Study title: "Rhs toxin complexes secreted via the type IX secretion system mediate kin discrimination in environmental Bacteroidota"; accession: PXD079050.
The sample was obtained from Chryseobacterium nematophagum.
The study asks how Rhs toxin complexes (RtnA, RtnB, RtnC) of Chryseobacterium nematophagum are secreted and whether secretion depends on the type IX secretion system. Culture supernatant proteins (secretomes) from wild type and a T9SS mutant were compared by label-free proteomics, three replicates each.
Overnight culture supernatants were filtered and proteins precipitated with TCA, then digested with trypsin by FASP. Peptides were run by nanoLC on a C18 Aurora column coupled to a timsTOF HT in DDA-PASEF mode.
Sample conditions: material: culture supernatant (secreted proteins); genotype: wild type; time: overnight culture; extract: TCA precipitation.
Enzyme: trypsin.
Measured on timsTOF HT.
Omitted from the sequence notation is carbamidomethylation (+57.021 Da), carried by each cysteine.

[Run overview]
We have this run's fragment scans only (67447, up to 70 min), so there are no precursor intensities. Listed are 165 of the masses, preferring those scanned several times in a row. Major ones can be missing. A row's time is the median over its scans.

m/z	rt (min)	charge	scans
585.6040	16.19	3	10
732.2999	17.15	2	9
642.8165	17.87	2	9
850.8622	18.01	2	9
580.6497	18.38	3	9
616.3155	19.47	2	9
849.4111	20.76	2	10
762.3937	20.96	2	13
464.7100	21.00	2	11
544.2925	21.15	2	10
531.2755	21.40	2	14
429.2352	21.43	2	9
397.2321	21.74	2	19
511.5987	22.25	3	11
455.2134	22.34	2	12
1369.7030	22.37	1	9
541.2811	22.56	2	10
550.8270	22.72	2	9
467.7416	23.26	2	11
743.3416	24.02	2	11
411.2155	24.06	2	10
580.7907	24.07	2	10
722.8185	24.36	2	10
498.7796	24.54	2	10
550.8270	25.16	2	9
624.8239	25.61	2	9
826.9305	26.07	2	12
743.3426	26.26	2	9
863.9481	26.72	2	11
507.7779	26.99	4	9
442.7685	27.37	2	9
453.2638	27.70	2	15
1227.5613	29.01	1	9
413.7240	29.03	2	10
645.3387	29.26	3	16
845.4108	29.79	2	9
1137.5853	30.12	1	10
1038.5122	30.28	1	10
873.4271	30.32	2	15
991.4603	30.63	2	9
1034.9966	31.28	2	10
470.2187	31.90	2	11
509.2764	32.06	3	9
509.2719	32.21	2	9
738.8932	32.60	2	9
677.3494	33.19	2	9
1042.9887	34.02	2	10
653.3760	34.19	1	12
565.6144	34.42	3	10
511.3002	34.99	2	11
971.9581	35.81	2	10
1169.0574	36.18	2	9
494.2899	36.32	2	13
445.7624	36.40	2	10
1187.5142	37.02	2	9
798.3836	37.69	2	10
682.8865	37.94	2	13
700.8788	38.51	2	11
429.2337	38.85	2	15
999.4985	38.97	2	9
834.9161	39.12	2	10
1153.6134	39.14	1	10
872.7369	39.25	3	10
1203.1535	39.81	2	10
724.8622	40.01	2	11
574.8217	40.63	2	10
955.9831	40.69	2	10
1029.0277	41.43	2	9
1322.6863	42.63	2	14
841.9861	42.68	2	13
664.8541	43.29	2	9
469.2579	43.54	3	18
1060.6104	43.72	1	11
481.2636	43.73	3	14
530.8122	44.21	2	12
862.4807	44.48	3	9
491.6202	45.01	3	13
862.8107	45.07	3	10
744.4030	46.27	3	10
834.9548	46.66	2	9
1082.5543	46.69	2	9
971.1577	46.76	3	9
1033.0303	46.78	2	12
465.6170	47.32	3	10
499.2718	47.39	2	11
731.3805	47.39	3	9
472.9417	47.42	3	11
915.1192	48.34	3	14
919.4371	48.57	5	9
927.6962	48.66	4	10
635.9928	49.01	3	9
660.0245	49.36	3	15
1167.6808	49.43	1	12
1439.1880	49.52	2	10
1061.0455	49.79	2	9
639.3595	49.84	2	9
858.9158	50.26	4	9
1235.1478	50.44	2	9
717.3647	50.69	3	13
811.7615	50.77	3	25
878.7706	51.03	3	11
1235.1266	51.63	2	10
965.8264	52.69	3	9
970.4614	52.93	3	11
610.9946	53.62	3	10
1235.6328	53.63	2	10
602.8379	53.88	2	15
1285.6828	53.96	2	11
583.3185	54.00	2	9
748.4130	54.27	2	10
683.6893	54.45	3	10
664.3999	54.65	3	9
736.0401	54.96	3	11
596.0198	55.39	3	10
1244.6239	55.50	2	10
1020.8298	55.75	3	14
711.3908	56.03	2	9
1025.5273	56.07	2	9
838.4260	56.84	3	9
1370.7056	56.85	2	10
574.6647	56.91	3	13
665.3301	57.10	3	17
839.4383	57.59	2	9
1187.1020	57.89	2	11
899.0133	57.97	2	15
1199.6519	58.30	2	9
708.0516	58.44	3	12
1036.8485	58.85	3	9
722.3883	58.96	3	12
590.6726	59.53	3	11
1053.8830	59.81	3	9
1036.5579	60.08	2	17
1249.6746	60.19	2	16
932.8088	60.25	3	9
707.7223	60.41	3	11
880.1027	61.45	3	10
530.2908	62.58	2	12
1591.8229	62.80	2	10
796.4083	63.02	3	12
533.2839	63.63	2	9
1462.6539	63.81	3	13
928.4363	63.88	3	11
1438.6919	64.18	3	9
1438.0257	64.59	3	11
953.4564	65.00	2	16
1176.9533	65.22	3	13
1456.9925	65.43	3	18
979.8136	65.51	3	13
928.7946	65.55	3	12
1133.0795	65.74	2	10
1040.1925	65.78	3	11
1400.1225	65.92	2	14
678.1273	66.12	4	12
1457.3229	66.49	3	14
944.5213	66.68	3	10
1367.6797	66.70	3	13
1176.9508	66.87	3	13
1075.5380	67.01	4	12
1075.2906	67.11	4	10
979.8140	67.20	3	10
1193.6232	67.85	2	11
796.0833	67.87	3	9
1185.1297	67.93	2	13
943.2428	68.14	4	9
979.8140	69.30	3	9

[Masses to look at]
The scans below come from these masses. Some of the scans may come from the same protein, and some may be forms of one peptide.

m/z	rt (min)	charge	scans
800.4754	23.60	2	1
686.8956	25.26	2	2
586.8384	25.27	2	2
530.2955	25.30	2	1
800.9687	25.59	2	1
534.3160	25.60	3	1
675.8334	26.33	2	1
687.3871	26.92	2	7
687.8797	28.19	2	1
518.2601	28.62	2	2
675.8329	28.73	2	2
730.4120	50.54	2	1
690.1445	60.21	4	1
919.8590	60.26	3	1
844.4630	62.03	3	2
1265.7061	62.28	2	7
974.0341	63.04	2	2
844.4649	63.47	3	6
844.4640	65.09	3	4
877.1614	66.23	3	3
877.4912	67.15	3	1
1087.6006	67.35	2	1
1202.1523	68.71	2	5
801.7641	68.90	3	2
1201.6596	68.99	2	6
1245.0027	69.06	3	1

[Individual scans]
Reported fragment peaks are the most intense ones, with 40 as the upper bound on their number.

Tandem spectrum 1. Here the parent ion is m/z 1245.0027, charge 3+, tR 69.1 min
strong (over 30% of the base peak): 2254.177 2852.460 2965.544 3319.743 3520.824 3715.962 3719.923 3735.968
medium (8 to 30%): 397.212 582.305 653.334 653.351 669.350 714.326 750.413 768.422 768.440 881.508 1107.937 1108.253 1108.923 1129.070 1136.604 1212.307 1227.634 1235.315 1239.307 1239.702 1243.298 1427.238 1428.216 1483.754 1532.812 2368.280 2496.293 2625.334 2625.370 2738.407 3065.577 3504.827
Peak identities:
m/z 2254.18: y20
m/z 2496.29: y22 +EL
m/z 2625.33: y23 +E
m/z 2738.41: y24 +L
m/z 2852.46: y25 +N
m/z 2965.54: y26 +L
m/z 1532.81: y27++ +V
m/z 3319.74: y30 +PSA
m/z 3520.82: y32 +NS
m/z 669.35: b7
m/z 768.42: b8 +V
m/z 881.51: b9 +L
m/z 397.21: b4-NH3
m/z 750.41: b8-H2O
m/z 1239.31: prec-NH3+++
Best hit: VINSPSAVLNLEELNSGMYLVVLELNDKTTQ(deam)TVK (prob. 35%); alternatively VINSPSAVLNLEELN(deam)SGMYLVVLELNDKTTQTVK (prob. 25%); alternatively VINSPSAVLNLEELNSGMYLVVLELN(deam)DKTTQTVK (prob. 20%)
Source protein: T9SS C-terminal target domain-containing protein (D1632_13480, A0A3M7L7M7), if the peptide is right

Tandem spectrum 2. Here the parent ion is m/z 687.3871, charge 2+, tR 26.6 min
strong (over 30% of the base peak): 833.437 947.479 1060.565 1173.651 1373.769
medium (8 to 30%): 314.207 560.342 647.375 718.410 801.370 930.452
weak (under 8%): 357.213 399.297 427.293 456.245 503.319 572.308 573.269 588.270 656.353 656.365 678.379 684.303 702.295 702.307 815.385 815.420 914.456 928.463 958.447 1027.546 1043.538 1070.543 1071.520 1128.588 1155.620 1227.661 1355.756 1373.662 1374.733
Peak identities:
m/z 503.32: y4
m/z 560.34: y5 +G
m/z 647.38: y6 +S
m/z 718.41: y7 +A
m/z 833.44: y8 +D
m/z 947.48: y9 +N
m/z 1060.57: y10 +I
m/z 1173.65: y11 +I
m/z 314.21: b3 +SII
m/z 427.29: b4 +I
m/z 656.37: b6 +ND
m/z 1128.59: b11
m/z 1227.66: b12 +V
m/z 357.21: y3-H2O
m/z 815.42: y8-H2O
m/z 930.45: y9-NH3
m/z 1043.54: y10-NH3
m/z 399.30: a4
m/z 678.38: prec-H2O++
m/z 1373.77: prec
m/z 456.25: internal-IIND
Best hit: SIIINDASGKQ(deam)VK (prob. 95%)
Source protein: T9SS C-terminal target domain-containing protein (D1632_13480, A0A3M7L7M7)

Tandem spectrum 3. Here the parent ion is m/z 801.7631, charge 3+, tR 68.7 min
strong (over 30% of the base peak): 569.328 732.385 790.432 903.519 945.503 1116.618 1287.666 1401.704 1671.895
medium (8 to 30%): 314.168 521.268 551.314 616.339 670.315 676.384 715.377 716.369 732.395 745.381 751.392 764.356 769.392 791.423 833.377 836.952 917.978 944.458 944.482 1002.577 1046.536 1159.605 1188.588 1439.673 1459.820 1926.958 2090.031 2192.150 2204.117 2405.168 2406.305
Peak identities:
m/z 676.38: y6
m/z 790.43: y7 +N
m/z 903.52: y8 +I
m/z 1002.58: y9 +V
m/z 1116.62: y10 +N
m/z 1459.82: y13 +PFV
m/z 1671.90: y15 +PN(deam)
m/z 917.98: y16++ +Y
m/z 569.33: b5
m/z 732.40: b6 +Y
m/z 944.48: b8 +PN(deam)
m/z 1188.59: b10 +PF
m/z 1287.67: b11 +V
m/z 1401.70: b12 +N
m/z 551.31: b5-H2O
m/z 715.38: b6-NH3
m/z 670.32: internal-PN(deam)PFVN
Best hit: EVINLYPN(deam)PFVNVINITDISK (prob. 90%)
Source protein: T9SS C-terminal target domain-containing protein (D1632_13480, A0A3M7L7M7)

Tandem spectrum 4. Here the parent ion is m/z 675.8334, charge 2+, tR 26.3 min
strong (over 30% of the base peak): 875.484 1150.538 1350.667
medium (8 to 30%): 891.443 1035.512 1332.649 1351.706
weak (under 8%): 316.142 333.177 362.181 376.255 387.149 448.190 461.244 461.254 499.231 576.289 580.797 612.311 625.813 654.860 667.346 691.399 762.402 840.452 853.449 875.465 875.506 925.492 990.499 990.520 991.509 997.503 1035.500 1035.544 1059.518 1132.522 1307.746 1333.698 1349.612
Peak identities:
m/z 376.26: y3 +TKK
m/z 691.40: y6 +SDI
m/z 875.48: y8 +PS
m/z 1035.51: y9 +C
m/z 1150.54: y10 +D
m/z 1132.52: y10-H2O
m/z 387.15: internal-PSSD
Best hit: TVDCPSSDITKK (prob. 90%)
Source protein: T9SS C-terminal target domain-containing protein (D1632_13480, A0A3M7L7M7)

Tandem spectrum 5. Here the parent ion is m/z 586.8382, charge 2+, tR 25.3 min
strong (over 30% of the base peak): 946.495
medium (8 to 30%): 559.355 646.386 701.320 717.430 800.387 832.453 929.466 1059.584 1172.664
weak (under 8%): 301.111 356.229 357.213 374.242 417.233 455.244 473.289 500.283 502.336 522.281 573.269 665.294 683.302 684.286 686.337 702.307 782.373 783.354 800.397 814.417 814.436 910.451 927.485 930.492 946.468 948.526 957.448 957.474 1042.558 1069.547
Peak identities:
m/z 374.24: y3 +QVK
m/z 502.34: y4 +K
m/z 559.36: y5 +G
m/z 646.39: y6 +S
m/z 717.43: y7 +A
m/z 832.45: y8 +D
m/z 946.50: y9 +N
m/z 1059.58: y10 +I
m/z 927.49: b9
m/z 356.23: y3-H2O
m/z 357.21: y3-NH3
m/z 814.44: y8-H2O
m/z 929.47: y9-NH3
m/z 1042.56: y10-NH3
m/z 910.45: b9-NH3
m/z 455.24: b9-H2O++
m/z 1172.66: prec
Best hit: IINDASGKQVK (prob. 99%)
Source protein: T9SS C-terminal target domain-containing protein (D1632_13480, A0A3M7L7M7)

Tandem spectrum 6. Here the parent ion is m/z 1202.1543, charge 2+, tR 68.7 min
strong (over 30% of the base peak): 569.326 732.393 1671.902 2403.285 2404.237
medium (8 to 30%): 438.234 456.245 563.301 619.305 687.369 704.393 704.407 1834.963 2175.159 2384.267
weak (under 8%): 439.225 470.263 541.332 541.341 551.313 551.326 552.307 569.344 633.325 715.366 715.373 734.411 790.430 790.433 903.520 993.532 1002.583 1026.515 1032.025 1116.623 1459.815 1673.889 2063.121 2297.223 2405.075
The same neutral mass as scan 3, at another charge and at about the same time. The peaks in common include that scan's b5, b6, y7, y8, y9, y10, y13 and y15.
Peak identities:
m/z 563.30: y5
m/z 790.43: y7 +NI
m/z 903.52: y8 +I
m/z 1002.58: y9 +V
m/z 1116.62: y10 +N
m/z 1459.82: y13 +PFV
m/z 1671.90: y15 +PN(deam)
m/z 1834.96: y16 +Y
m/z 2175.16: y19 +INL
m/z 456.25: b4
m/z 569.33: b5 +L
m/z 732.39: b6 +Y
m/z 438.23: b4-H2O
m/z 439.23: b4-NH3
m/z 551.31: b5-H2O
m/z 552.31: b5-NH3
m/z 715.37: b6-NH3
m/z 541.33: a5
m/z 704.39: a6
m/z 2403.29: prec
Best hit: EVINLYPN(deam)PFVNVINITDISK (prob. 95%)
Source protein: T9SS C-terminal target domain-containing protein (D1632_13480, A0A3M7L7M7)

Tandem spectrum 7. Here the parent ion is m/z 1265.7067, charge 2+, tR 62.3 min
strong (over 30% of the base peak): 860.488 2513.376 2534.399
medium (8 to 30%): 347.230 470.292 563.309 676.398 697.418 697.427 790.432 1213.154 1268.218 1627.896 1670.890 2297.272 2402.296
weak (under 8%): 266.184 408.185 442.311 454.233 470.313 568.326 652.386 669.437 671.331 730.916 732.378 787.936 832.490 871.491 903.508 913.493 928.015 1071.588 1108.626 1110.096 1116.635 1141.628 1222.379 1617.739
Against scan 6, this peptide measures about 127.10 Da heavier. The peaks in common include scan 6's y5, y7, y8 and y10.
Peak identities:
m/z 347.23: y3 +ISK
m/z 563.31: y5 +TD
m/z 676.40: y6 +I
m/z 790.43: y7 +N
m/z 903.51: y8 +I
m/z 1116.64: y10 +NV
m/z 1670.89: y15
m/z 2402.30: y21
m/z 470.29: b4
m/z 697.43: b6 +NL
m/z 860.49: b7 +Y
m/z 1071.59: b9 +PN
m/z 1627.90: b14
m/z 928.02: b16++ +IN
m/z 2297.27: b20
m/z 669.44: a6
Best hit: KEVINLYPNPFVNVINITDISK (prob. 98%)
Source protein: T9SS C-terminal target domain-containing protein (D1632_13480, A0A3M7L7M7)

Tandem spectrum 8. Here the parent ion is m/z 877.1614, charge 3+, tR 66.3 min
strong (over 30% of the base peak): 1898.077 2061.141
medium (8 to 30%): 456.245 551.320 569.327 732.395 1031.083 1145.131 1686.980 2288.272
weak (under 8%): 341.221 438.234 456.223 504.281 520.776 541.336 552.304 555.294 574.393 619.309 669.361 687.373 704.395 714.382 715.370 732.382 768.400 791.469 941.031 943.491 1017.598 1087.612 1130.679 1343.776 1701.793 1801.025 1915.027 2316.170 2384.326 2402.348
Relative to scan 6, this peptide measures about 226.17 Da heavier. Recurring here: scan 6's b4, b5 and b6. Shifted by that mass: scan 6's y15 to 1898.08 (y17 here), y16 to 2061.14 (y18 here).
Peak identities:
m/z 574.39: y5
m/z 1017.60: y9
m/z 1130.68: y10 +I
m/z 1686.98: y15
m/z 1801.03: y16 +N
m/z 1898.08: y17 +P
m/z 2061.14: y18 +Y
m/z 1031.08: y18++
m/z 1087.61: y19++ +L
m/z 2288.27: y20 +N
m/z 456.25: b4
m/z 569.33: b5 +L
m/z 732.40: b6 +Y
m/z 943.49: b8 +PN
m/z 941.03: y17-NH3++
m/z 438.23: b4-H2O
m/z 551.32: b5-H2O
m/z 552.30: b5-NH3
m/z 714.38: b6-H2O
m/z 715.37: b6-NH3
m/z 541.34: a5
m/z 704.40: a6
m/z 341.22: internal-INL
m/z 456.22: internal-PNPF
m/z 504.28: internal-INLY
m/z 555.29: internal-PNPFV
Best hit: EVINLYPNPFVNVINITDISKVK (prob. 95%)
Source protein: T9SS C-terminal target domain-containing protein (D1632_13480, A0A3M7L7M7)

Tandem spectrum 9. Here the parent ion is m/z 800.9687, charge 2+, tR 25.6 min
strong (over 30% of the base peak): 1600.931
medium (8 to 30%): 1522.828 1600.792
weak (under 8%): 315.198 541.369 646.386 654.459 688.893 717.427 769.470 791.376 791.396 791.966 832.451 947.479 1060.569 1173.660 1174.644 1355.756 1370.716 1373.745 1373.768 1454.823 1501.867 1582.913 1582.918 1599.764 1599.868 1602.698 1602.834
Against scan 2, the neutral mass is about 227.16 Da heavier. Shared peaks include scan 2's y9, y10 and y11. Shifted by that mass: scan 2's b3 to 541.37 (b5 here), b4 to 654.46 (b6 here), b11 to 1355.76 (b13 here), b12 to 1454.82 (b14 here).
Peak identities:
m/z 646.39: y6
m/z 717.43: y7 +A
m/z 832.45: y8 +D
m/z 947.48: y9 +N(deam)
m/z 1060.57: y10 +I
m/z 1173.66: y11 +I
m/z 1373.77: y13 +SI
m/z 1501.87: y14 +K
m/z 315.20: b3 +VKS
m/z 541.37: b5 +II
m/z 654.46: b6 +I
m/z 769.47: b7 +N(deam)
m/z 1355.76: b13
m/z 1454.82: b14 +V
m/z 791.97: prec-H2O++
m/z 1600.93: prec
Best hit: VKSIIIN(deam)DASGKQVK (prob. 99%)
Source protein: T9SS C-terminal target domain-containing protein (D1632_13480, A0A3M7L7M7)

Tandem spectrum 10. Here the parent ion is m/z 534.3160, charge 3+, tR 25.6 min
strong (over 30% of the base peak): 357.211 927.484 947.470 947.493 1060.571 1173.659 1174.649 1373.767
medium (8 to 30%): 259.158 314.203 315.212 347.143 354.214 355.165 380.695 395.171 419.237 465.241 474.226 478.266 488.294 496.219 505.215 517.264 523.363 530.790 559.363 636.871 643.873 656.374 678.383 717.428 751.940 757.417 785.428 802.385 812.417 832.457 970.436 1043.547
The same neutral mass as scan 9, at another charge and at about the same time. Recurring here: that scan's y7, y8, y9, y10, y11 and y13.
Peak identities:
m/z 559.36: y5
m/z 717.43: y7 +AS
m/z 832.46: y8 +D
m/z 947.49: y9 +N(deam)
m/z 1060.57: y10 +I
m/z 530.79: y10++
m/z 1173.66: y11 +I
m/z 643.87: y12++ +I
m/z 1373.77: y13 +S
m/z 678.38: b13++
m/z 357.21: y3-NH3
m/z 465.24: y9-H2O++
m/z 1043.55: y10-NH3
m/z 523.36: b5-H2O
Best hit: VKSIIIN(deam)DASGKQVK (prob. 99%)
Source protein: T9SS C-terminal target domain-containing protein (D1632_13480, A0A3M7L7M7)

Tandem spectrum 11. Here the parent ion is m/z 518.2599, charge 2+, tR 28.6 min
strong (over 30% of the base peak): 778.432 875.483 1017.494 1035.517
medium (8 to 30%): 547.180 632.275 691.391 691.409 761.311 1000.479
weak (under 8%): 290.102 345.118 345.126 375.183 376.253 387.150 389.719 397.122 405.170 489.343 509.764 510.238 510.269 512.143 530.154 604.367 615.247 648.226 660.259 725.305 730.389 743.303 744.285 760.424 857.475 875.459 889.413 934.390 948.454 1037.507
Against scan 4, this peptide measures about 315.15 Da lighter. The peaks in common include that scan's y3, y6 and y8.
Peak identities:
m/z 376.25: y3 +TKK
m/z 489.34: y4 +I
m/z 604.37: y5 +D
m/z 691.39: y6 +S
m/z 778.43: y7 +S
m/z 389.72: y7++
m/z 875.48: y8 +P
m/z 345.13: b3 +CPS
m/z 547.18: b5 +SD
m/z 660.26: b6 +I
m/z 761.31: b7 +T
m/z 889.41: b8 +K
m/z 760.42: y7-H2O
m/z 857.48: y8-H2O
m/z 743.30: b7-H2O
m/z 632.28: a6
m/z 1035.52: prec
m/z 387.15: internal-PSSD
Best hit: CPSSDITKK (prob. 99%)
Source protein: T9SS C-terminal target domain-containing protein (D1632_13480, A0A3M7L7M7)

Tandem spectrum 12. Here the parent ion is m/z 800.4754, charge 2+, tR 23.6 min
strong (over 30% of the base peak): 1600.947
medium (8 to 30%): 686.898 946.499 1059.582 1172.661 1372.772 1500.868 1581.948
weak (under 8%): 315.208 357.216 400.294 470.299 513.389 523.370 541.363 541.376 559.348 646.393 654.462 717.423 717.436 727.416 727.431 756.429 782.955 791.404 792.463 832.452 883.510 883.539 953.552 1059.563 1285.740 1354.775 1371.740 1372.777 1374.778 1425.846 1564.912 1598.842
Compared with scan 9, the neutral mass is about 0.99 Da lighter. The peaks in common include scan 9's b5, b6, y6, y7 and y8. Moved by the same mass: scan 9's b13 to 1354.78, y9 to 946.50, y10 to 1059.58, y11 to 1172.66, y13 to 1372.78.
Peak identities:
m/z 559.35: y5
m/z 646.39: y6 +S
m/z 717.42: y7 +A
m/z 832.45: y8 +D
m/z 946.50: y9 +N
m/z 1059.58: y10 +I
m/z 1172.66: y11 +I
m/z 1285.74: y12 +I
m/z 1372.78: y13 +S
m/z 686.90: y13++
m/z 1500.87: y14 +K
m/z 315.21: b3 +VKS
m/z 541.38: b5 +II
m/z 654.46: b6 +I
m/z 883.54: b8 +ND
m/z 1354.78: b13
m/z 727.42: b14++ +V
m/z 357.22: y3-NH3
m/z 523.37: b5-H2O
Best hit: VKSIIINDASGKQVK (prob. 99%)
Source protein: T9SS C-terminal target domain-containing protein (D1632_13480, A0A3M7L7M7)

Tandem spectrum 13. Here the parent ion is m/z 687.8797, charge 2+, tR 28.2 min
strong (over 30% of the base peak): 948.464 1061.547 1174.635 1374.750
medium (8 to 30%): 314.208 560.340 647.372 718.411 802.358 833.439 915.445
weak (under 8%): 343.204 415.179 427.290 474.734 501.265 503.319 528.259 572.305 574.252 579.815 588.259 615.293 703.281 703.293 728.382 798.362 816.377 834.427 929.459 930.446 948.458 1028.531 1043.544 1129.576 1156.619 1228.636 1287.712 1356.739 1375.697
Relative to scan 2, this peptide measures about 0.99 Da heavier. The peaks in common include scan 2's b3, b4, y4, y5, y6, y7 and y8. Shifted by that mass: that scan's b11 to 1129.58, b12 to 1228.64, y9 to 948.46, y10 to 1061.55, y11 to 1174.64.
Peak identities:
m/z 503.32: y4
m/z 560.34: y5 +G
m/z 647.37: y6 +S
m/z 718.41: y7 +A
m/z 833.44: y8 +D
m/z 948.46: y9 +N(deam)
m/z 474.73: y9++
m/z 1061.55: y10 +I
m/z 1174.64: y11 +I
m/z 1287.71: y12 +I
m/z 314.21: b3 +SII
m/z 427.29: b4 +I
m/z 728.38: b7 +N(deam)DA
m/z 1129.58: b11
m/z 1228.64: b12 +V
m/z 930.45: y9-H2O
m/z 1043.54: y10-H2O
m/z 1156.62: y11-H2O
m/z 1374.75: prec
m/z 415.18: internal-IN(deam)DA
Best hit: SIIIN(deam)DASGKQ(deam)VK (prob. 99%)
Source protein: T9SS C-terminal target domain-containing protein (D1632_13480, A0A3M7L7M7)

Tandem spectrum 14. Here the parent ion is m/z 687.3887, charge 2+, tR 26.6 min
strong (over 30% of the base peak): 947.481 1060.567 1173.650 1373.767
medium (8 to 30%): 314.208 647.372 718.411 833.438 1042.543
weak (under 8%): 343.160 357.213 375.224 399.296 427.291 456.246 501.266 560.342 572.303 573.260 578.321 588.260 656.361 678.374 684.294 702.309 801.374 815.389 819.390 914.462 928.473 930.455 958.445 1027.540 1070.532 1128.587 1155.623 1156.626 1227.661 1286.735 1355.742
Same precursor as scan 2 and at about the same time. Shared peaks include scan 2's b12, y5, y6, y7, y8, y9, y10 and y11.
Peak identities:
m/z 375.22: y3 +Q(deam)VK
m/z 560.34: y5 +GK
m/z 647.37: y6 +S
m/z 718.41: y7 +A
m/z 833.44: y8 +D
m/z 947.48: y9 +N
m/z 1060.57: y10 +I
m/z 1173.65: y11 +I
m/z 1286.74: y12 +I
m/z 314.21: b3 +SII
m/z 427.29: b4 +I
m/z 656.36: b6 +ND
m/z 1128.59: b11
m/z 1227.66: b12 +V
m/z 357.21: y3-H2O
m/z 930.46: y9-NH3
m/z 1156.63: y11-NH3
m/z 578.32: y11-H2O++
m/z 399.30: a4
m/z 1373.77: prec
m/z 343.16: internal-IND
m/z 456.25: internal-IIND
Best hit: SIIINDASGKQ(deam)VK (prob. 98%)
Source protein: T9SS C-terminal target domain-containing protein (D1632_13480, A0A3M7L7M7)

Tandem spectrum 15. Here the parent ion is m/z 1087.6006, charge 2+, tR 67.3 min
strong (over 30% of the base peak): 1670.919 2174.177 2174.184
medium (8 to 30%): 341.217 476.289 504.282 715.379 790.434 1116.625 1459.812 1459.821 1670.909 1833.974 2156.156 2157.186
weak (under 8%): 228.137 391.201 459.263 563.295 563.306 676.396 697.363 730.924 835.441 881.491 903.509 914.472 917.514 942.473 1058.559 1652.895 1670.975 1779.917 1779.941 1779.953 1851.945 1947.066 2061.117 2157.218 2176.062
Relative to scan 7, this peptide measures about 356.21 Da lighter. Shared peaks include scan 7's y5, y6, y7, y8, y10 and y15. Shifted by that mass: scan 7's b6 to 341.22 (b3 here), b7 to 504.28 (b4 here), b9 to 715.38 (b6 here).
Peak identities:
m/z 563.31: y5
m/z 676.40: y6 +I
m/z 790.43: y7 +N
m/z 903.51: y8 +I
m/z 1116.63: y10 +NV
m/z 1459.81: y13 +PFV
m/z 1670.91: y15 +PN
m/z 1833.97: y16 +Y
m/z 1947.07: y17 +L
m/z 2061.12: y18 +N
m/z 228.14: b2 +IN
m/z 341.22: b3 +L
m/z 504.28: b4 +Y
m/z 715.38: b6 +PN
m/z 1058.56: b9 +PFV
m/z 1652.90: y15-H2O
m/z 697.36: b6-H2O
m/z 942.47: b8-NH3
m/z 476.29: a4
m/z 2174.18: prec
m/z 391.20: internal-NLY
Best hit: INLYPNPFVNVINITDISK (prob. 99%)
Source protein: T9SS C-terminal target domain-containing protein (D1632_13480, A0A3M7L7M7)

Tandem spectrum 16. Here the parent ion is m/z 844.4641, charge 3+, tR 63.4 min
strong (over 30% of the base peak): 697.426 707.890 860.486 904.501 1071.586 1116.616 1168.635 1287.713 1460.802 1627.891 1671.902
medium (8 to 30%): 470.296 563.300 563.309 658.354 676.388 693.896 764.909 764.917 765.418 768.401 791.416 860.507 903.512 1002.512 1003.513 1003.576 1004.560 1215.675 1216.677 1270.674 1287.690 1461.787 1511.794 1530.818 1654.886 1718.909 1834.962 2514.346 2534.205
Compared with scan 7, this peptide measures about 0.97 Da heavier. Shared peaks include scan 7's b4, b6, b7, b9, b14, y5 and y6. Moved by the same mass: scan 7's y7 to 791.42.
Peak identities:
m/z 563.30: y5
m/z 676.39: y6 +I
m/z 791.42: y7 +N(deam)
m/z 904.50: y8 +I
m/z 1003.58: y9 +V
m/z 1216.68: y11 +VN
m/z 1460.80: y13 +PF
m/z 1671.90: y15 +PN
m/z 1834.96: y16 +Y
m/z 470.30: b4
m/z 697.43: b6 +NL
m/z 860.49: b7 +Y
m/z 1071.59: b9 +PN
m/z 1168.64: b10 +P
m/z 658.35: b11++ +F
m/z 707.89: b12++ +V
m/z 764.91: b13++ +N
m/z 1627.89: b14 +V
m/z 1654.89: y15-NH3
m/z 1511.79: b13-NH3
m/z 765.42: b13++ iso1
Best hit: KEVINLYPNPFVNVIN(deam)ITDISK (prob. 99%)
Source protein: T9SS C-terminal target domain-containing protein (D1632_13480, A0A3M7L7M7)

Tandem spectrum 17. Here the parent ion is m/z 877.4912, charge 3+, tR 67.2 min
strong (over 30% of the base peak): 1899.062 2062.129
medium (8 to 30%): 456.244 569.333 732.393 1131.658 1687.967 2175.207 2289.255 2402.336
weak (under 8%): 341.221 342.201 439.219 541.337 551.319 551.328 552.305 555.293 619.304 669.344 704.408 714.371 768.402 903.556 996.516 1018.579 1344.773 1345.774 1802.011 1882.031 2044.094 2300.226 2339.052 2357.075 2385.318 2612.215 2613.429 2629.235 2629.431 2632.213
Compared with scan 8, this peptide measures about 0.99 Da heavier. Recurring here: scan 8's b4, b5 and b6. Shifted by that mass: that scan's y9 to 1018.58, y10 to 1131.66, y15 to 1687.97, y16 to 1802.01, y17 to 1899.06.
Peak identities:
m/z 903.56: y8
m/z 1018.58: y9 +N(deam)
m/z 1131.66: y10 +I
m/z 1344.77: y12 +NV
m/z 1687.97: y15 +PFV
m/z 1802.01: y16 +N
m/z 1899.06: y17 +P
m/z 2062.13: y18 +Y
m/z 2175.21: y19 +L
m/z 2289.26: y20 +N
m/z 2402.34: y21 +I
m/z 342.20: b3 +EVI
m/z 456.24: b4 +N
m/z 569.33: b5 +L
m/z 732.39: b6 +Y
m/z 1882.03: y17-NH3
m/z 2044.09: y18-H2O
m/z 2385.32: y21-NH3
m/z 439.22: b4-NH3
m/z 551.32: b5-H2O
m/z 552.31: b5-NH3
m/z 541.34: a5
m/z 341.22: internal-INL
m/z 555.29: internal-PNPFV
m/z 1345.77: y12 iso1
Best hit: EVINLYPNPFVNVIN(deam)ITDISKVK (prob. 98%)
Source protein: T9SS C-terminal target domain-containing protein (D1632_13480, A0A3M7L7M7)

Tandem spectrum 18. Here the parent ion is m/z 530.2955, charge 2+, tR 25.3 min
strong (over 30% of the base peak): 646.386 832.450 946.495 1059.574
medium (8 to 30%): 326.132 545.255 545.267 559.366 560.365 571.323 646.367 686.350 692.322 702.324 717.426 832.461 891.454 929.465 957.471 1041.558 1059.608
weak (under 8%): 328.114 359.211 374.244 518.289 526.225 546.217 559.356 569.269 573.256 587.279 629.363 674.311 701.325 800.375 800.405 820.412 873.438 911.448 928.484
Compared with scan 5, the neutral mass is about 113.09 Da lighter. Recurring here: that scan's y3, y5, y6, y7, y8 and y9.
Peak identities:
m/z 374.24: y3 +QVK
m/z 559.36: y5 +GK
m/z 646.39: y6 +S
m/z 717.43: y7 +A
m/z 359.21: y7++
m/z 832.45: y8 +D
m/z 946.50: y9 +N
m/z 686.35: b7
m/z 629.36: y6-NH3
m/z 928.48: y9-H2O
m/z 929.47: y9-NH3
m/z 326.13: b3-NH3
m/z 1059.57: prec
Best hit: INDASGKQVK (prob. 99%)
Source protein: T9SS C-terminal target domain-containing protein (D1632_13480, A0A3M7L7M7)

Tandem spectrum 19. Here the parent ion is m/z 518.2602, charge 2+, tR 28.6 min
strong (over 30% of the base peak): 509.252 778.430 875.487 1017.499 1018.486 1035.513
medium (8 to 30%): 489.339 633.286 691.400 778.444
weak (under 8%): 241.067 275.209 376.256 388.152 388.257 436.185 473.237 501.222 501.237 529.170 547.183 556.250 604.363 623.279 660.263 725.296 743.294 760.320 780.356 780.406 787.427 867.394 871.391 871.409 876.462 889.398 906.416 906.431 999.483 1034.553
Same precursor as scan 11 and at about the same time. Shared peaks include that scan's b6, b8, y3, y4, y5, y6, y7 and y8.
Peak identities:
m/z 275.21: y2 +KK
m/z 376.26: y3 +T
m/z 489.34: y4 +I
m/z 604.36: y5 +D
m/z 691.40: y6 +S
m/z 778.43: y7 +S
m/z 875.49: y8 +P
m/z 547.18: b5
m/z 660.26: b6 +I
m/z 889.40: b8 +TK
m/z 529.17: b5-H2O
m/z 743.29: b7-H2O
m/z 871.39: b8-H2O
m/z 509.25: prec-H2O++
m/z 1035.51: prec
Best hit: CPSSDITKK (prob. 99%)
Source protein: T9SS C-terminal target domain-containing protein (D1632_13480, A0A3M7L7M7)

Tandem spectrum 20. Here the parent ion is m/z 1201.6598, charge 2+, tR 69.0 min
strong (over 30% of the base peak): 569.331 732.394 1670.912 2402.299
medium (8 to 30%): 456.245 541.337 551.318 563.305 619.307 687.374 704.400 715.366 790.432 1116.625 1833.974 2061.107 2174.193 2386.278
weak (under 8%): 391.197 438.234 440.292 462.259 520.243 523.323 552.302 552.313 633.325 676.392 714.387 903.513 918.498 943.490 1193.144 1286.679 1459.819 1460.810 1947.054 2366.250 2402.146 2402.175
Against scan 3, the neutral mass is about 0.96 Da lighter. Recurring here: that scan's b5, b6, y6, y7, y8, y10 and y13. Shifted by that mass: that scan's b11 to 1286.68, y15 to 1670.91.
Peak identities:
m/z 462.26: y4
m/z 563.31: y5 +T
m/z 676.39: y6 +I
m/z 790.43: y7 +N
m/z 903.51: y8 +I
m/z 1116.63: y10 +NV
m/z 1459.82: y13 +PFV
m/z 1670.91: y15 +PN
m/z 1833.97: y16 +Y
m/z 1947.05: y17 +L
m/z 2061.11: y18 +N
m/z 2174.19: y19 +I
m/z 456.25: b4
m/z 569.33: b5 +L
m/z 732.39: b6 +Y
m/z 943.49: b8 +PN
m/z 1286.68: b11 +PFV
m/z 438.23: b4-H2O
m/z 551.32: b5-H2O
m/z 552.30: b5-NH3
m/z 714.39: b6-H2O
m/z 715.37: b6-NH3
m/z 541.34: a5
m/z 704.40: a6
m/z 1193.14: prec-NH3++
m/z 2402.30: prec
m/z 391.20: internal-NLY
m/z 1460.81: y13 iso1
Best hit: EVINLYPNPFVNVINITDISK (prob. 95%)
Source protein: T9SS C-terminal target domain-containing protein (D1632_13480, A0A3M7L7M7)

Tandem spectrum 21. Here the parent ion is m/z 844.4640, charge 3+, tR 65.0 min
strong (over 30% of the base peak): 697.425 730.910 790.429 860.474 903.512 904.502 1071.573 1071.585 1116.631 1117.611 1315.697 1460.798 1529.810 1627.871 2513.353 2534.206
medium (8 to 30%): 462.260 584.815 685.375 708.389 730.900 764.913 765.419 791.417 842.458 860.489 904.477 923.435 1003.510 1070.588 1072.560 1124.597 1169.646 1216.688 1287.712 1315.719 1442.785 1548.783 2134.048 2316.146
Peak identities:
m/z 462.26: y4
m/z 790.43: y7 +NIT
m/z 903.51: y8 +I
m/z 1117.61: y10 +N(deam)V
m/z 1216.69: y11 +V
m/z 1460.80: y13 +PF
m/z 730.90: y13++
m/z 697.43: b6
m/z 860.49: b7 +Y
m/z 1071.59: b9 +PN
m/z 584.82: b10++ +P
m/z 1315.70: b11 +F
m/z 1529.81: b13 +VN(deam)
m/z 1442.79: y13-H2O
m/z 1287.71: a11
Best hit: KEVINLYPNPFVN(deam)VINITDISK (prob. 40%); alternatively KEVINLYPNPFVNVIN(deam)ITDISK (prob. 40%)
Source protein: T9SS C-terminal target domain-containing protein (D1632_13480, A0A3M7L7M7), if the peptide is right

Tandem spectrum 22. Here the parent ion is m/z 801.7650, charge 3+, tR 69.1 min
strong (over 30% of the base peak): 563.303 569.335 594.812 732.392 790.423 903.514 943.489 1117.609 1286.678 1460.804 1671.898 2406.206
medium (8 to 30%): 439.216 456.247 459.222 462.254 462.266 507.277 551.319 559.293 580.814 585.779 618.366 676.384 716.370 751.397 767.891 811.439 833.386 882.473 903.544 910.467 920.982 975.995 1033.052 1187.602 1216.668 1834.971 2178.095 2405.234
The same precursor as scan 3 and at about the same time. A modification may sit on another residue here, which would move the fragments between the two sites. The peaks in common include scan 3's b5, b6, y6, y7, y8 and y15.
Peak identities:
m/z 462.25: y4
m/z 563.30: y5 +T
m/z 676.38: y6 +I
m/z 790.42: y7 +N
m/z 903.51: y8 +I
m/z 1117.61: y10 +N(deam)V
m/z 1216.67: y11 +V
m/z 1460.80: y13 +PF
m/z 1671.90: y15 +PN
m/z 1834.97: y16 +Y
m/z 456.25: b4
m/z 569.34: b5 +L
m/z 732.39: b6 +Y
m/z 943.49: b8 +PN
m/z 1187.60: b10 +PF
m/z 1286.68: b11 +V
m/z 439.22: b4-NH3
m/z 551.32: b5-H2O
m/z 811.44: b7-H2O
m/z 459.22: internal-PFVN(deam)
Best hit: EVINLYPNPFVN(deam)VINITDISK (prob. 95%)
Source protein: T9SS C-terminal target domain-containing protein (D1632_13480, A0A3M7L7M7)

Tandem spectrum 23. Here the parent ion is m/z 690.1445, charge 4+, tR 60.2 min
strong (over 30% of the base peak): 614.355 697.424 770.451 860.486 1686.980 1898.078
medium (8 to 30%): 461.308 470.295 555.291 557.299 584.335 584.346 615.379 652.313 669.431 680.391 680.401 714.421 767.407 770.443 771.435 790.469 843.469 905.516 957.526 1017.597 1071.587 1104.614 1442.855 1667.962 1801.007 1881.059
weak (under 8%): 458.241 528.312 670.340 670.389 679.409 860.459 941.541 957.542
Peak identities:
m/z 461.31: y4
m/z 790.47: y7 +TDI
m/z 1017.60: y9 +NI
m/z 615.38: y11++ +LV
m/z 1442.86: y13 +VN
m/z 1686.98: y15 +PF
m/z 1801.01: y16 +N
m/z 1898.08: y17 +P
m/z 470.30: b4
m/z 584.35: b5 +N
m/z 697.42: b6 +L
m/z 860.49: b7 +Y
m/z 957.54: b8 +P
m/z 1071.59: b9 +N
m/z 1881.06: y17-NH3
m/z 679.41: b6-H2O
m/z 680.40: b6-NH3
m/z 843.47: b7-NH3
m/z 669.43: a6
m/z 458.24: internal-NPFV
m/z 555.29: internal-PNPFV
m/z 670.39: internal-PFVNLV
Best hit: KEVINLYPNPFVNLVNITDISKVK (prob. 45%); alternatively KEVINLYPNPFVNVINITDISKVK (prob. 45%)

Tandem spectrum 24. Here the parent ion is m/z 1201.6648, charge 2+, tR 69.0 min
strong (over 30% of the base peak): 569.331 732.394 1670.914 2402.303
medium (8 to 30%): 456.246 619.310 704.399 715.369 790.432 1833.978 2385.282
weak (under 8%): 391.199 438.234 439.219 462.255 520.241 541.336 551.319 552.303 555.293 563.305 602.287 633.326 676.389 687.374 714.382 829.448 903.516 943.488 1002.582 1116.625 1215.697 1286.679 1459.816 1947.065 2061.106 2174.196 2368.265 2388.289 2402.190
Same precursor as scan 20 and at about the same time. Recurring here: scan 20's y8, y10, y13, y15, y16, y17, y18 and y19.
Peak identities:
m/z 462.26: y4
m/z 563.31: y5 +T
m/z 676.39: y6 +I
m/z 790.43: y7 +N
m/z 903.52: y8 +I
m/z 1002.58: y9 +V
m/z 1116.63: y10 +N
m/z 1215.70: y11 +V
m/z 1459.82: y13 +PF
m/z 1670.91: y15 +PN
m/z 1833.98: y16 +Y
m/z 1947.07: y17 +L
m/z 2061.11: y18 +N
m/z 2174.20: y19 +I
m/z 456.25: b4
m/z 569.33: b5 +L
m/z 732.39: b6 +Y
m/z 829.45: b7 +P
m/z 943.49: b8 +N
m/z 1286.68: b11 +PFV
m/z 438.23: b4-H2O
m/z 439.22: b4-NH3
m/z 551.32: b5-H2O
m/z 552.30: b5-NH3
m/z 714.38: b6-H2O
m/z 715.37: b6-NH3
m/z 541.34: a5
m/z 704.40: a6
m/z 2402.30: prec
m/z 391.20: internal-NLY
m/z 555.29: internal-PNPFV
Best hit: EVINLYPNPFVNVINITDISK (prob. 98%)
Source protein: T9SS C-terminal target domain-containing protein (D1632_13480, A0A3M7L7M7)

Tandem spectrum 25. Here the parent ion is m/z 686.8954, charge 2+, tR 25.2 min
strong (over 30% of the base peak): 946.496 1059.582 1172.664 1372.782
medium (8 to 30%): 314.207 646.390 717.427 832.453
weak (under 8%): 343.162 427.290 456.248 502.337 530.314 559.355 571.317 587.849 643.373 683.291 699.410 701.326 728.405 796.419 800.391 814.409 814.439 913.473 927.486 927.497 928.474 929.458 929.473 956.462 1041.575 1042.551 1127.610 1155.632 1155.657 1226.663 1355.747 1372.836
Relative to scan 2, the neutral mass is about 0.98 Da lighter. Shared peaks include scan 2's b3 and b4. Moved by the same mass: scan 2's b11 to 1127.61, b12 to 1226.66, y4 to 502.34, y5 to 559.36, y6 to 646.39.
Peak identities:
m/z 502.34: y4
m/z 559.36: y5 +G
m/z 646.39: y6 +S
m/z 717.43: y7 +A
m/z 832.45: y8 +D
m/z 946.50: y9 +N
m/z 1059.58: y10 +I
m/z 1172.66: y11 +I
m/z 643.37: y12++ +I
m/z 314.21: b3 +SII
m/z 427.29: b4 +I
m/z 814.44: b8
m/z 1127.61: b11 +GKQ
m/z 1226.66: b12 +V
m/z 699.41: y7-H2O
m/z 928.47: y9-H2O
m/z 929.47: y9-NH3
m/z 1041.58: y10-H2O
m/z 1042.55: y10-NH3
m/z 1155.63: y11-NH3
m/z 796.42: b8-H2O
m/z 1372.78: prec
m/z 343.16: internal-IND
m/z 456.25: internal-IIND
Best hit: SIIINDASGKQVK (prob. 99%)
Source protein: T9SS C-terminal target domain-containing protein (D1632_13480, A0A3M7L7M7)

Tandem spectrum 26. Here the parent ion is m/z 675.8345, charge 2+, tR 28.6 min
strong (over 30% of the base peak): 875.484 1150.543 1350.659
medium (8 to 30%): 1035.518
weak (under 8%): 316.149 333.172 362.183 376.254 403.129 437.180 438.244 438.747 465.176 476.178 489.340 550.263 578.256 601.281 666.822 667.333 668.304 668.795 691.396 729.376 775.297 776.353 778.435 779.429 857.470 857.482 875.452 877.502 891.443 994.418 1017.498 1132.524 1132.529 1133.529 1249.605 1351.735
The same precursor as scan 4, but 2 min later. Recurring here: scan 4's y3, y6, y8, y9 and y10.
Peak identities:
m/z 376.25: y3 +TKK
m/z 489.34: y4 +I
m/z 691.40: y6 +SD
m/z 778.44: y7 +S
m/z 875.48: y8 +P
m/z 438.24: y8++
m/z 1035.52: y9 +C
m/z 1150.54: y10 +D
m/z 1249.61: y11 +V
m/z 316.15: b3 +TVD
m/z 476.18: b4 +C
m/z 857.47: y8-H2O
m/z 1017.50: y9-H2O
m/z 1132.53: y10-H2O
m/z 666.82: prec-H2O++
m/z 1350.66: prec
m/z 601.28: internal-PSSDIT
m/z 438.75: y8++ iso1
Best hit: TVDCPSSDITKK (prob. 99%)
Source protein: T9SS C-terminal target domain-containing protein (D1632_13480, A0A3M7L7M7)

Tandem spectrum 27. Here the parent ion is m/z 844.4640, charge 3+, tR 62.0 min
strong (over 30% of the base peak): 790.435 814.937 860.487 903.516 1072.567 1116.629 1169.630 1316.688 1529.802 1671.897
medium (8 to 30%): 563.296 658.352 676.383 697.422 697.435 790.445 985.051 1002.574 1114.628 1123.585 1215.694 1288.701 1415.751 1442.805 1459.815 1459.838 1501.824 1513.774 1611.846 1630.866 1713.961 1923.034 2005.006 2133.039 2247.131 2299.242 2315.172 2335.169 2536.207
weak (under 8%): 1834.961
The same precursor as scan 16. A modification may sit on another residue here, which would move the fragments between the two sites. Shared peaks include that scan's b6, b7, y5, y6, y15 and y16.
Peak identities:
m/z 563.30: y5
m/z 676.38: y6 +I
m/z 790.44: y7 +N
m/z 903.52: y8 +I
m/z 1002.57: y9 +V
m/z 1116.63: y10 +N
m/z 1215.69: y11 +V
m/z 1459.82: y13 +PF
m/z 1671.90: y15 +PN(deam)
m/z 1834.96: y16 +Y
m/z 697.42: b6
m/z 860.49: b7 +Y
m/z 1072.57: b9 +PN(deam)
m/z 1169.63: b10 +P
m/z 1316.69: b11 +F
m/z 1415.75: b12 +V
m/z 1529.80: b13 +N
m/z 814.94: b14++ +V
m/z 985.05: b17++ +INI
m/z 1442.81: y13-NH3
m/z 1611.85: b14-NH3
m/z 1288.70: a11
Best hit: KEVINLYPN(deam)PFVNVINITDISK (prob. 98%)
Source protein: T9SS C-terminal target domain-containing protein (D1632_13480, A0A3M7L7M7)

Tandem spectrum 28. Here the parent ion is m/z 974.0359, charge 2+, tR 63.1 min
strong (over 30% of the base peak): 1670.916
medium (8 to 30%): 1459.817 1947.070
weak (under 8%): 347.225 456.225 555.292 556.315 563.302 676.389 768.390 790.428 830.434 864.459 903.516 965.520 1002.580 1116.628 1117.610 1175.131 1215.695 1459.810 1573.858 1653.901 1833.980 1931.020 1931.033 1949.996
Relative to scan 15, the neutral mass is about 227.13 Da lighter. The peaks in common include scan 15's y5, y6, y7, y8, y10, y13, y15 and y16.
Peak identities:
m/z 347.23: y3 +ISK
m/z 563.30: y5 +TD
m/z 676.39: y6 +I
m/z 790.43: y7 +N
m/z 903.52: y8 +I
m/z 1002.58: y9 +V
m/z 1116.63: y10 +N
m/z 1215.70: y11 +V
m/z 1459.82: y13 +PF
m/z 1573.86: y14 +N
m/z 1670.92: y15 +P
m/z 1833.98: y16 +Y
m/z 1653.90: y15-NH3
m/z 965.52: prec-NH3++
m/z 1947.07: prec
m/z 456.23: internal-PNPF
m/z 555.29: internal-PNPFV
Best hit: LYPNPFVNVINITDISK (prob. 99%)
Source protein: T9SS C-terminal target domain-containing protein (D1632_13480, A0A3M7L7M7)

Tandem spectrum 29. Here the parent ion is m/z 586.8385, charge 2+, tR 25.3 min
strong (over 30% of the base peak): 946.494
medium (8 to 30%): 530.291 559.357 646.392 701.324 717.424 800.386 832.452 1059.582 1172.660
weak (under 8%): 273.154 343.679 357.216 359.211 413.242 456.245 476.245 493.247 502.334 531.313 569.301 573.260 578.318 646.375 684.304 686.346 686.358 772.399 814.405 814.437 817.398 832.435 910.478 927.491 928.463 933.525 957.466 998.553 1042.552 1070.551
Same precursor as scan 5 and at about the same time. The peaks in common include scan 5's b9, y4, y5, y6, y7, y8, y9 and y10.
Peak identities:
m/z 502.33: y4
m/z 559.36: y5 +G
m/z 646.39: y6 +S
m/z 717.42: y7 +A
m/z 359.21: y7++
m/z 832.45: y8 +D
m/z 946.49: y9 +N
m/z 1059.58: y10 +I
m/z 530.29: y10++
m/z 456.25: b4
m/z 927.49: b9
m/z 357.22: y3-NH3
m/z 814.44: y8-H2O
m/z 1042.55: y10-NH3
m/z 910.48: b9-NH3
m/z 578.32: prec-NH3++
m/z 1172.66: prec
m/z 273.15: internal-SGK
Best hit: IINDASGKQVK (prob. 99%)
Source protein: T9SS C-terminal target domain-containing protein (D1632_13480, A0A3M7L7M7)

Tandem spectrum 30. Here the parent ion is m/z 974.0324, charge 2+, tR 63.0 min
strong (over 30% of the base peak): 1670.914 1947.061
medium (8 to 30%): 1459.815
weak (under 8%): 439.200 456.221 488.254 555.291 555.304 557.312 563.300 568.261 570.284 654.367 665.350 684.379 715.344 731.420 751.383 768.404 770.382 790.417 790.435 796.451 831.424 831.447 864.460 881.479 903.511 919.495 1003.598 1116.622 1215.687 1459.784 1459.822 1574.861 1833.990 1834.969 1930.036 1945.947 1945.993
Same precursor as scan 28 and at about the same time. The peaks in common include scan 28's y5, y7, y8, y10, y11, y13, y15 and y16.
Peak identities:
m/z 563.30: y5
m/z 790.44: y7 +NI
m/z 903.51: y8 +I
m/z 1116.62: y10 +NV
m/z 1215.69: y11 +V
m/z 1459.82: y13 +PF
m/z 1670.91: y15 +PN
m/z 1833.99: y16 +Y
m/z 488.25: b4
m/z 831.45: b7 +PFV
m/z 715.34: b6-NH3
m/z 1947.06: prec
m/z 456.22: internal-PNPF
m/z 555.29: internal-PNPFV
m/z 557.31: internal-PFVNV
Best hit: LYPNPFVNVINITDISK (prob. 99%)
Source protein: T9SS C-terminal target domain-containing protein (D1632_13480, A0A3M7L7M7)

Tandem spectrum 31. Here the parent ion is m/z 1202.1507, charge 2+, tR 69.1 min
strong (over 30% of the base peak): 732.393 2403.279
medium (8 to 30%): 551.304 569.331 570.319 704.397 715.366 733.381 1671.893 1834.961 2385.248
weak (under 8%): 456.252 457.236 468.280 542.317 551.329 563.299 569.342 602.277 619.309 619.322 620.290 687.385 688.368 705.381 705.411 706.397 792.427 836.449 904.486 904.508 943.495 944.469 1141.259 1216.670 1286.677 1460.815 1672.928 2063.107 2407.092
The same precursor as scan 6 and at about the same time. A modification may sit on another residue here, which would move the fragments between the two sites. Recurring here: scan 6's b4, b5, b6, y5, y15 and y16.
Peak identities:
m/z 563.30: y5
m/z 904.51: y8 +IN(deam)I
m/z 1216.67: y11 +VNV
m/z 1460.82: y13 +PF
m/z 1671.89: y15 +PN
m/z 836.45: y15++
m/z 1834.96: y16 +Y
m/z 456.25: b4
m/z 569.33: b5 +L
m/z 732.39: b6 +Y
m/z 943.50: b8 +PN
m/z 1286.68: b11 +PFV
m/z 551.33: b5-H2O
m/z 715.37: b6-NH3
m/z 704.40: a6
m/z 2403.28: prec
Best hit: EVINLYPNPFVNVIN(deam)ITDISK (prob. 65%); alternatively EVINLYPNPFVN(deam)VINITDISK (prob. 5%)
Source protein: T9SS C-terminal target domain-containing protein (D1632_13480, A0A3M7L7M7), if the peptide is right

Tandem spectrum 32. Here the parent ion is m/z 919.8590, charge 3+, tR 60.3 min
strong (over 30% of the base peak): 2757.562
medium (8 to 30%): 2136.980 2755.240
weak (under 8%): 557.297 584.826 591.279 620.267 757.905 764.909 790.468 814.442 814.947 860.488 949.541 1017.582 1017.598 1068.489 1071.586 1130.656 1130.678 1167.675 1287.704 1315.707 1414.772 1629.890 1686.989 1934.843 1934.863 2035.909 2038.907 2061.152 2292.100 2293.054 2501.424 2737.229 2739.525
Compared with scan 8, this peptide measures about 128.09 Da heavier. Shared peaks include scan 8's y9, y10, y15 and y18. Shifted by that mass: scan 8's b6 to 860.49 (b7 here), b8 to 1071.59 (b9 here).
Peak identities:
m/z 790.47: y7
m/z 1017.60: y9 +NI
m/z 1130.68: y10 +I
m/z 1686.99: y15
m/z 949.54: y17++ +PN
m/z 2061.15: y18 +Y
m/z 860.49: b7
m/z 1071.59: b9 +PN
m/z 584.83: b10++ +P
m/z 1315.71: b11 +F
m/z 1414.77: b12 +V
m/z 764.91: b13++ +N
m/z 814.44: b14++ +V
m/z 1287.70: a11
m/z 2757.56: prec
m/z 814.95: b14++ iso1
Best hit: KEVINLYPNPFVNVINITDISKVK (prob. 90%)
Source protein: T9SS C-terminal target domain-containing protein (D1632_13480, A0A3M7L7M7)

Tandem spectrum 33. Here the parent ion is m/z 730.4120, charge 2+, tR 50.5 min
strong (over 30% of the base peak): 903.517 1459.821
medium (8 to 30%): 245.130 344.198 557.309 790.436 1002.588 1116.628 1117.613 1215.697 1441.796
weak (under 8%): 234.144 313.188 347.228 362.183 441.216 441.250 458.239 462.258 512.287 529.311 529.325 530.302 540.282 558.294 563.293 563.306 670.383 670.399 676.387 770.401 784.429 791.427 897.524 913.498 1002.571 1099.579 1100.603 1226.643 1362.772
Against scan 30, the neutral mass is about 487.24 Da lighter. Recurring here: scan 30's y5, y7, y8, y10 and y11. Shifted by that mass: scan 30's b7 to 344.20 (b3 here).
Peak identities:
m/z 234.14: y2 +SK
m/z 347.23: y3 +I
m/z 462.26: y4 +D
m/z 563.31: y5 +T
m/z 676.39: y6 +I
m/z 790.44: y7 +N
m/z 903.52: y8 +I
m/z 1002.59: y9 +V
m/z 1116.63: y10 +N
m/z 1215.70: y11 +V
m/z 1362.77: y12 +F
m/z 245.13: b2 +PF
m/z 344.20: b3 +V
m/z 458.24: b4 +N
m/z 557.31: b5 +V
m/z 670.40: b6 +I
m/z 784.43: b7 +N
m/z 897.52: b8 +I
m/z 441.22: b4-NH3
m/z 540.28: b5-NH3
m/z 529.31: a5
m/z 1459.82: prec
m/z 313.19: internal-VNV
m/z 441.25: internal-NVIN
Best hit: PFVNVINITDISK (prob. 99%)
Source protein: T9SS C-terminal target domain-containing protein (D1632_13480, A0A3M7L7M7)

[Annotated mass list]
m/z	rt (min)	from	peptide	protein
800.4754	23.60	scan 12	VKSIIINDASGKQVK	T9SS C-terminal target domain-containing protein (A0A3M7L7M7)
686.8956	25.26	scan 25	SIIINDASGKQVK	T9SS C-terminal target domain-containing protein (A0A3M7L7M7)
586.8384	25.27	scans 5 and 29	IINDASGKQVK	T9SS C-terminal target domain-containing protein (A0A3M7L7M7)
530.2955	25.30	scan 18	INDASGKQVK	T9SS C-terminal target domain-containing protein (A0A3M7L7M7)
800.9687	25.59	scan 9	VKSIIIN(deam)DASGKQVK	T9SS C-terminal target domain-containing protein (A0A3M7L7M7)
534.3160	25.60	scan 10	VKSIIIN(deam)DASGKQVK	T9SS C-terminal target domain-containing protein (A0A3M7L7M7)
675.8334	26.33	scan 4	TVDCPSSDITKK	T9SS C-terminal target domain-containing protein (A0A3M7L7M7)
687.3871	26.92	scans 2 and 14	SIIINDASGKQ(deam)VK	T9SS C-terminal target domain-containing protein (A0A3M7L7M7)
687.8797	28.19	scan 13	SIIIN(deam)DASGKQ(deam)VK	T9SS C-terminal target domain-containing protein (A0A3M7L7M7)
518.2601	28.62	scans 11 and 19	CPSSDITKK	T9SS C-terminal target domain-containing protein (A0A3M7L7M7)
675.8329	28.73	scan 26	TVDCPSSDITKK	T9SS C-terminal target domain-containing protein (A0A3M7L7M7)
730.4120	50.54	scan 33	PFVNVINITDISK	T9SS C-terminal target domain-containing protein (A0A3M7L7M7)
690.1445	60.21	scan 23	KEVINLYPNPFVNLVNITDISKVK (only a guess)	-
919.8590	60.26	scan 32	KEVINLYPNPFVNVINITDISKVK	T9SS C-terminal target domain-containing protein (A0A3M7L7M7)
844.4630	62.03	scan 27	KEVINLYPN(deam)PFVNVINITDISK	T9SS C-terminal target domain-containing protein (A0A3M7L7M7)
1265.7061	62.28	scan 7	KEVINLYPNPFVNVINITDISK	T9SS C-terminal target domain-containing protein (A0A3M7L7M7)
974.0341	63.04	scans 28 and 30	LYPNPFVNVINITDISK	T9SS C-terminal target domain-containing protein (A0A3M7L7M7)
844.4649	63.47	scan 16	KEVINLYPNPFVNVIN(deam)ITDISK	T9SS C-terminal target domain-containing protein (A0A3M7L7M7)
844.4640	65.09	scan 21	KEVINLYPNPFVN(deam)VINITDISK (only a guess)	T9SS C-terminal target domain-containing protein (A0A3M7L7M7), if the peptide is right
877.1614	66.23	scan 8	EVINLYPNPFVNVINITDISKVK	T9SS C-terminal target domain-containing protein (A0A3M7L7M7)
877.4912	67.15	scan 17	EVINLYPNPFVNVIN(deam)ITDISKVK	T9SS C-terminal target domain-containing protein (A0A3M7L7M7)
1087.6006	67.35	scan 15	INLYPNPFVNVINITDISK	T9SS C-terminal target domain-containing protein (A0A3M7L7M7)
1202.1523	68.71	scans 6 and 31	EVINLYPN(deam)PFVNVINITDISK	T9SS C-terminal target domain-containing protein (A0A3M7L7M7)
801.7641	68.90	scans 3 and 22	EVINLYPNPFVN(deam)VINITDISK	T9SS C-terminal target domain-containing protein (A0A3M7L7M7)
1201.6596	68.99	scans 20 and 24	EVINLYPNPFVNVINITDISK	T9SS C-terminal target domain-containing protein (A0A3M7L7M7)
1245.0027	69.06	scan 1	VINSPSAVLNLEELNSGMYLVVLELNDKTTQ(deam)TVK (only a guess)	T9SS C-terminal target domain-containing protein (A0A3M7L7M7), if the peptide is right

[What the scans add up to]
- Scans 2, 3, 4, 5, 6, 7, 8, 9, 10, 11, 12, 13, 14, 15, 16, 17, 18, 19, 20, 22, 24, 25, 26, 27, 28, 29, 30, 32 and 33: 13 peptides of T9SS C-terminal target domain-containing protein (D1632_13480, A0A3M7L7M7). These scans cover residues 828-875 of its 913 residues. Scans 1, 21 and 31 may belong here too.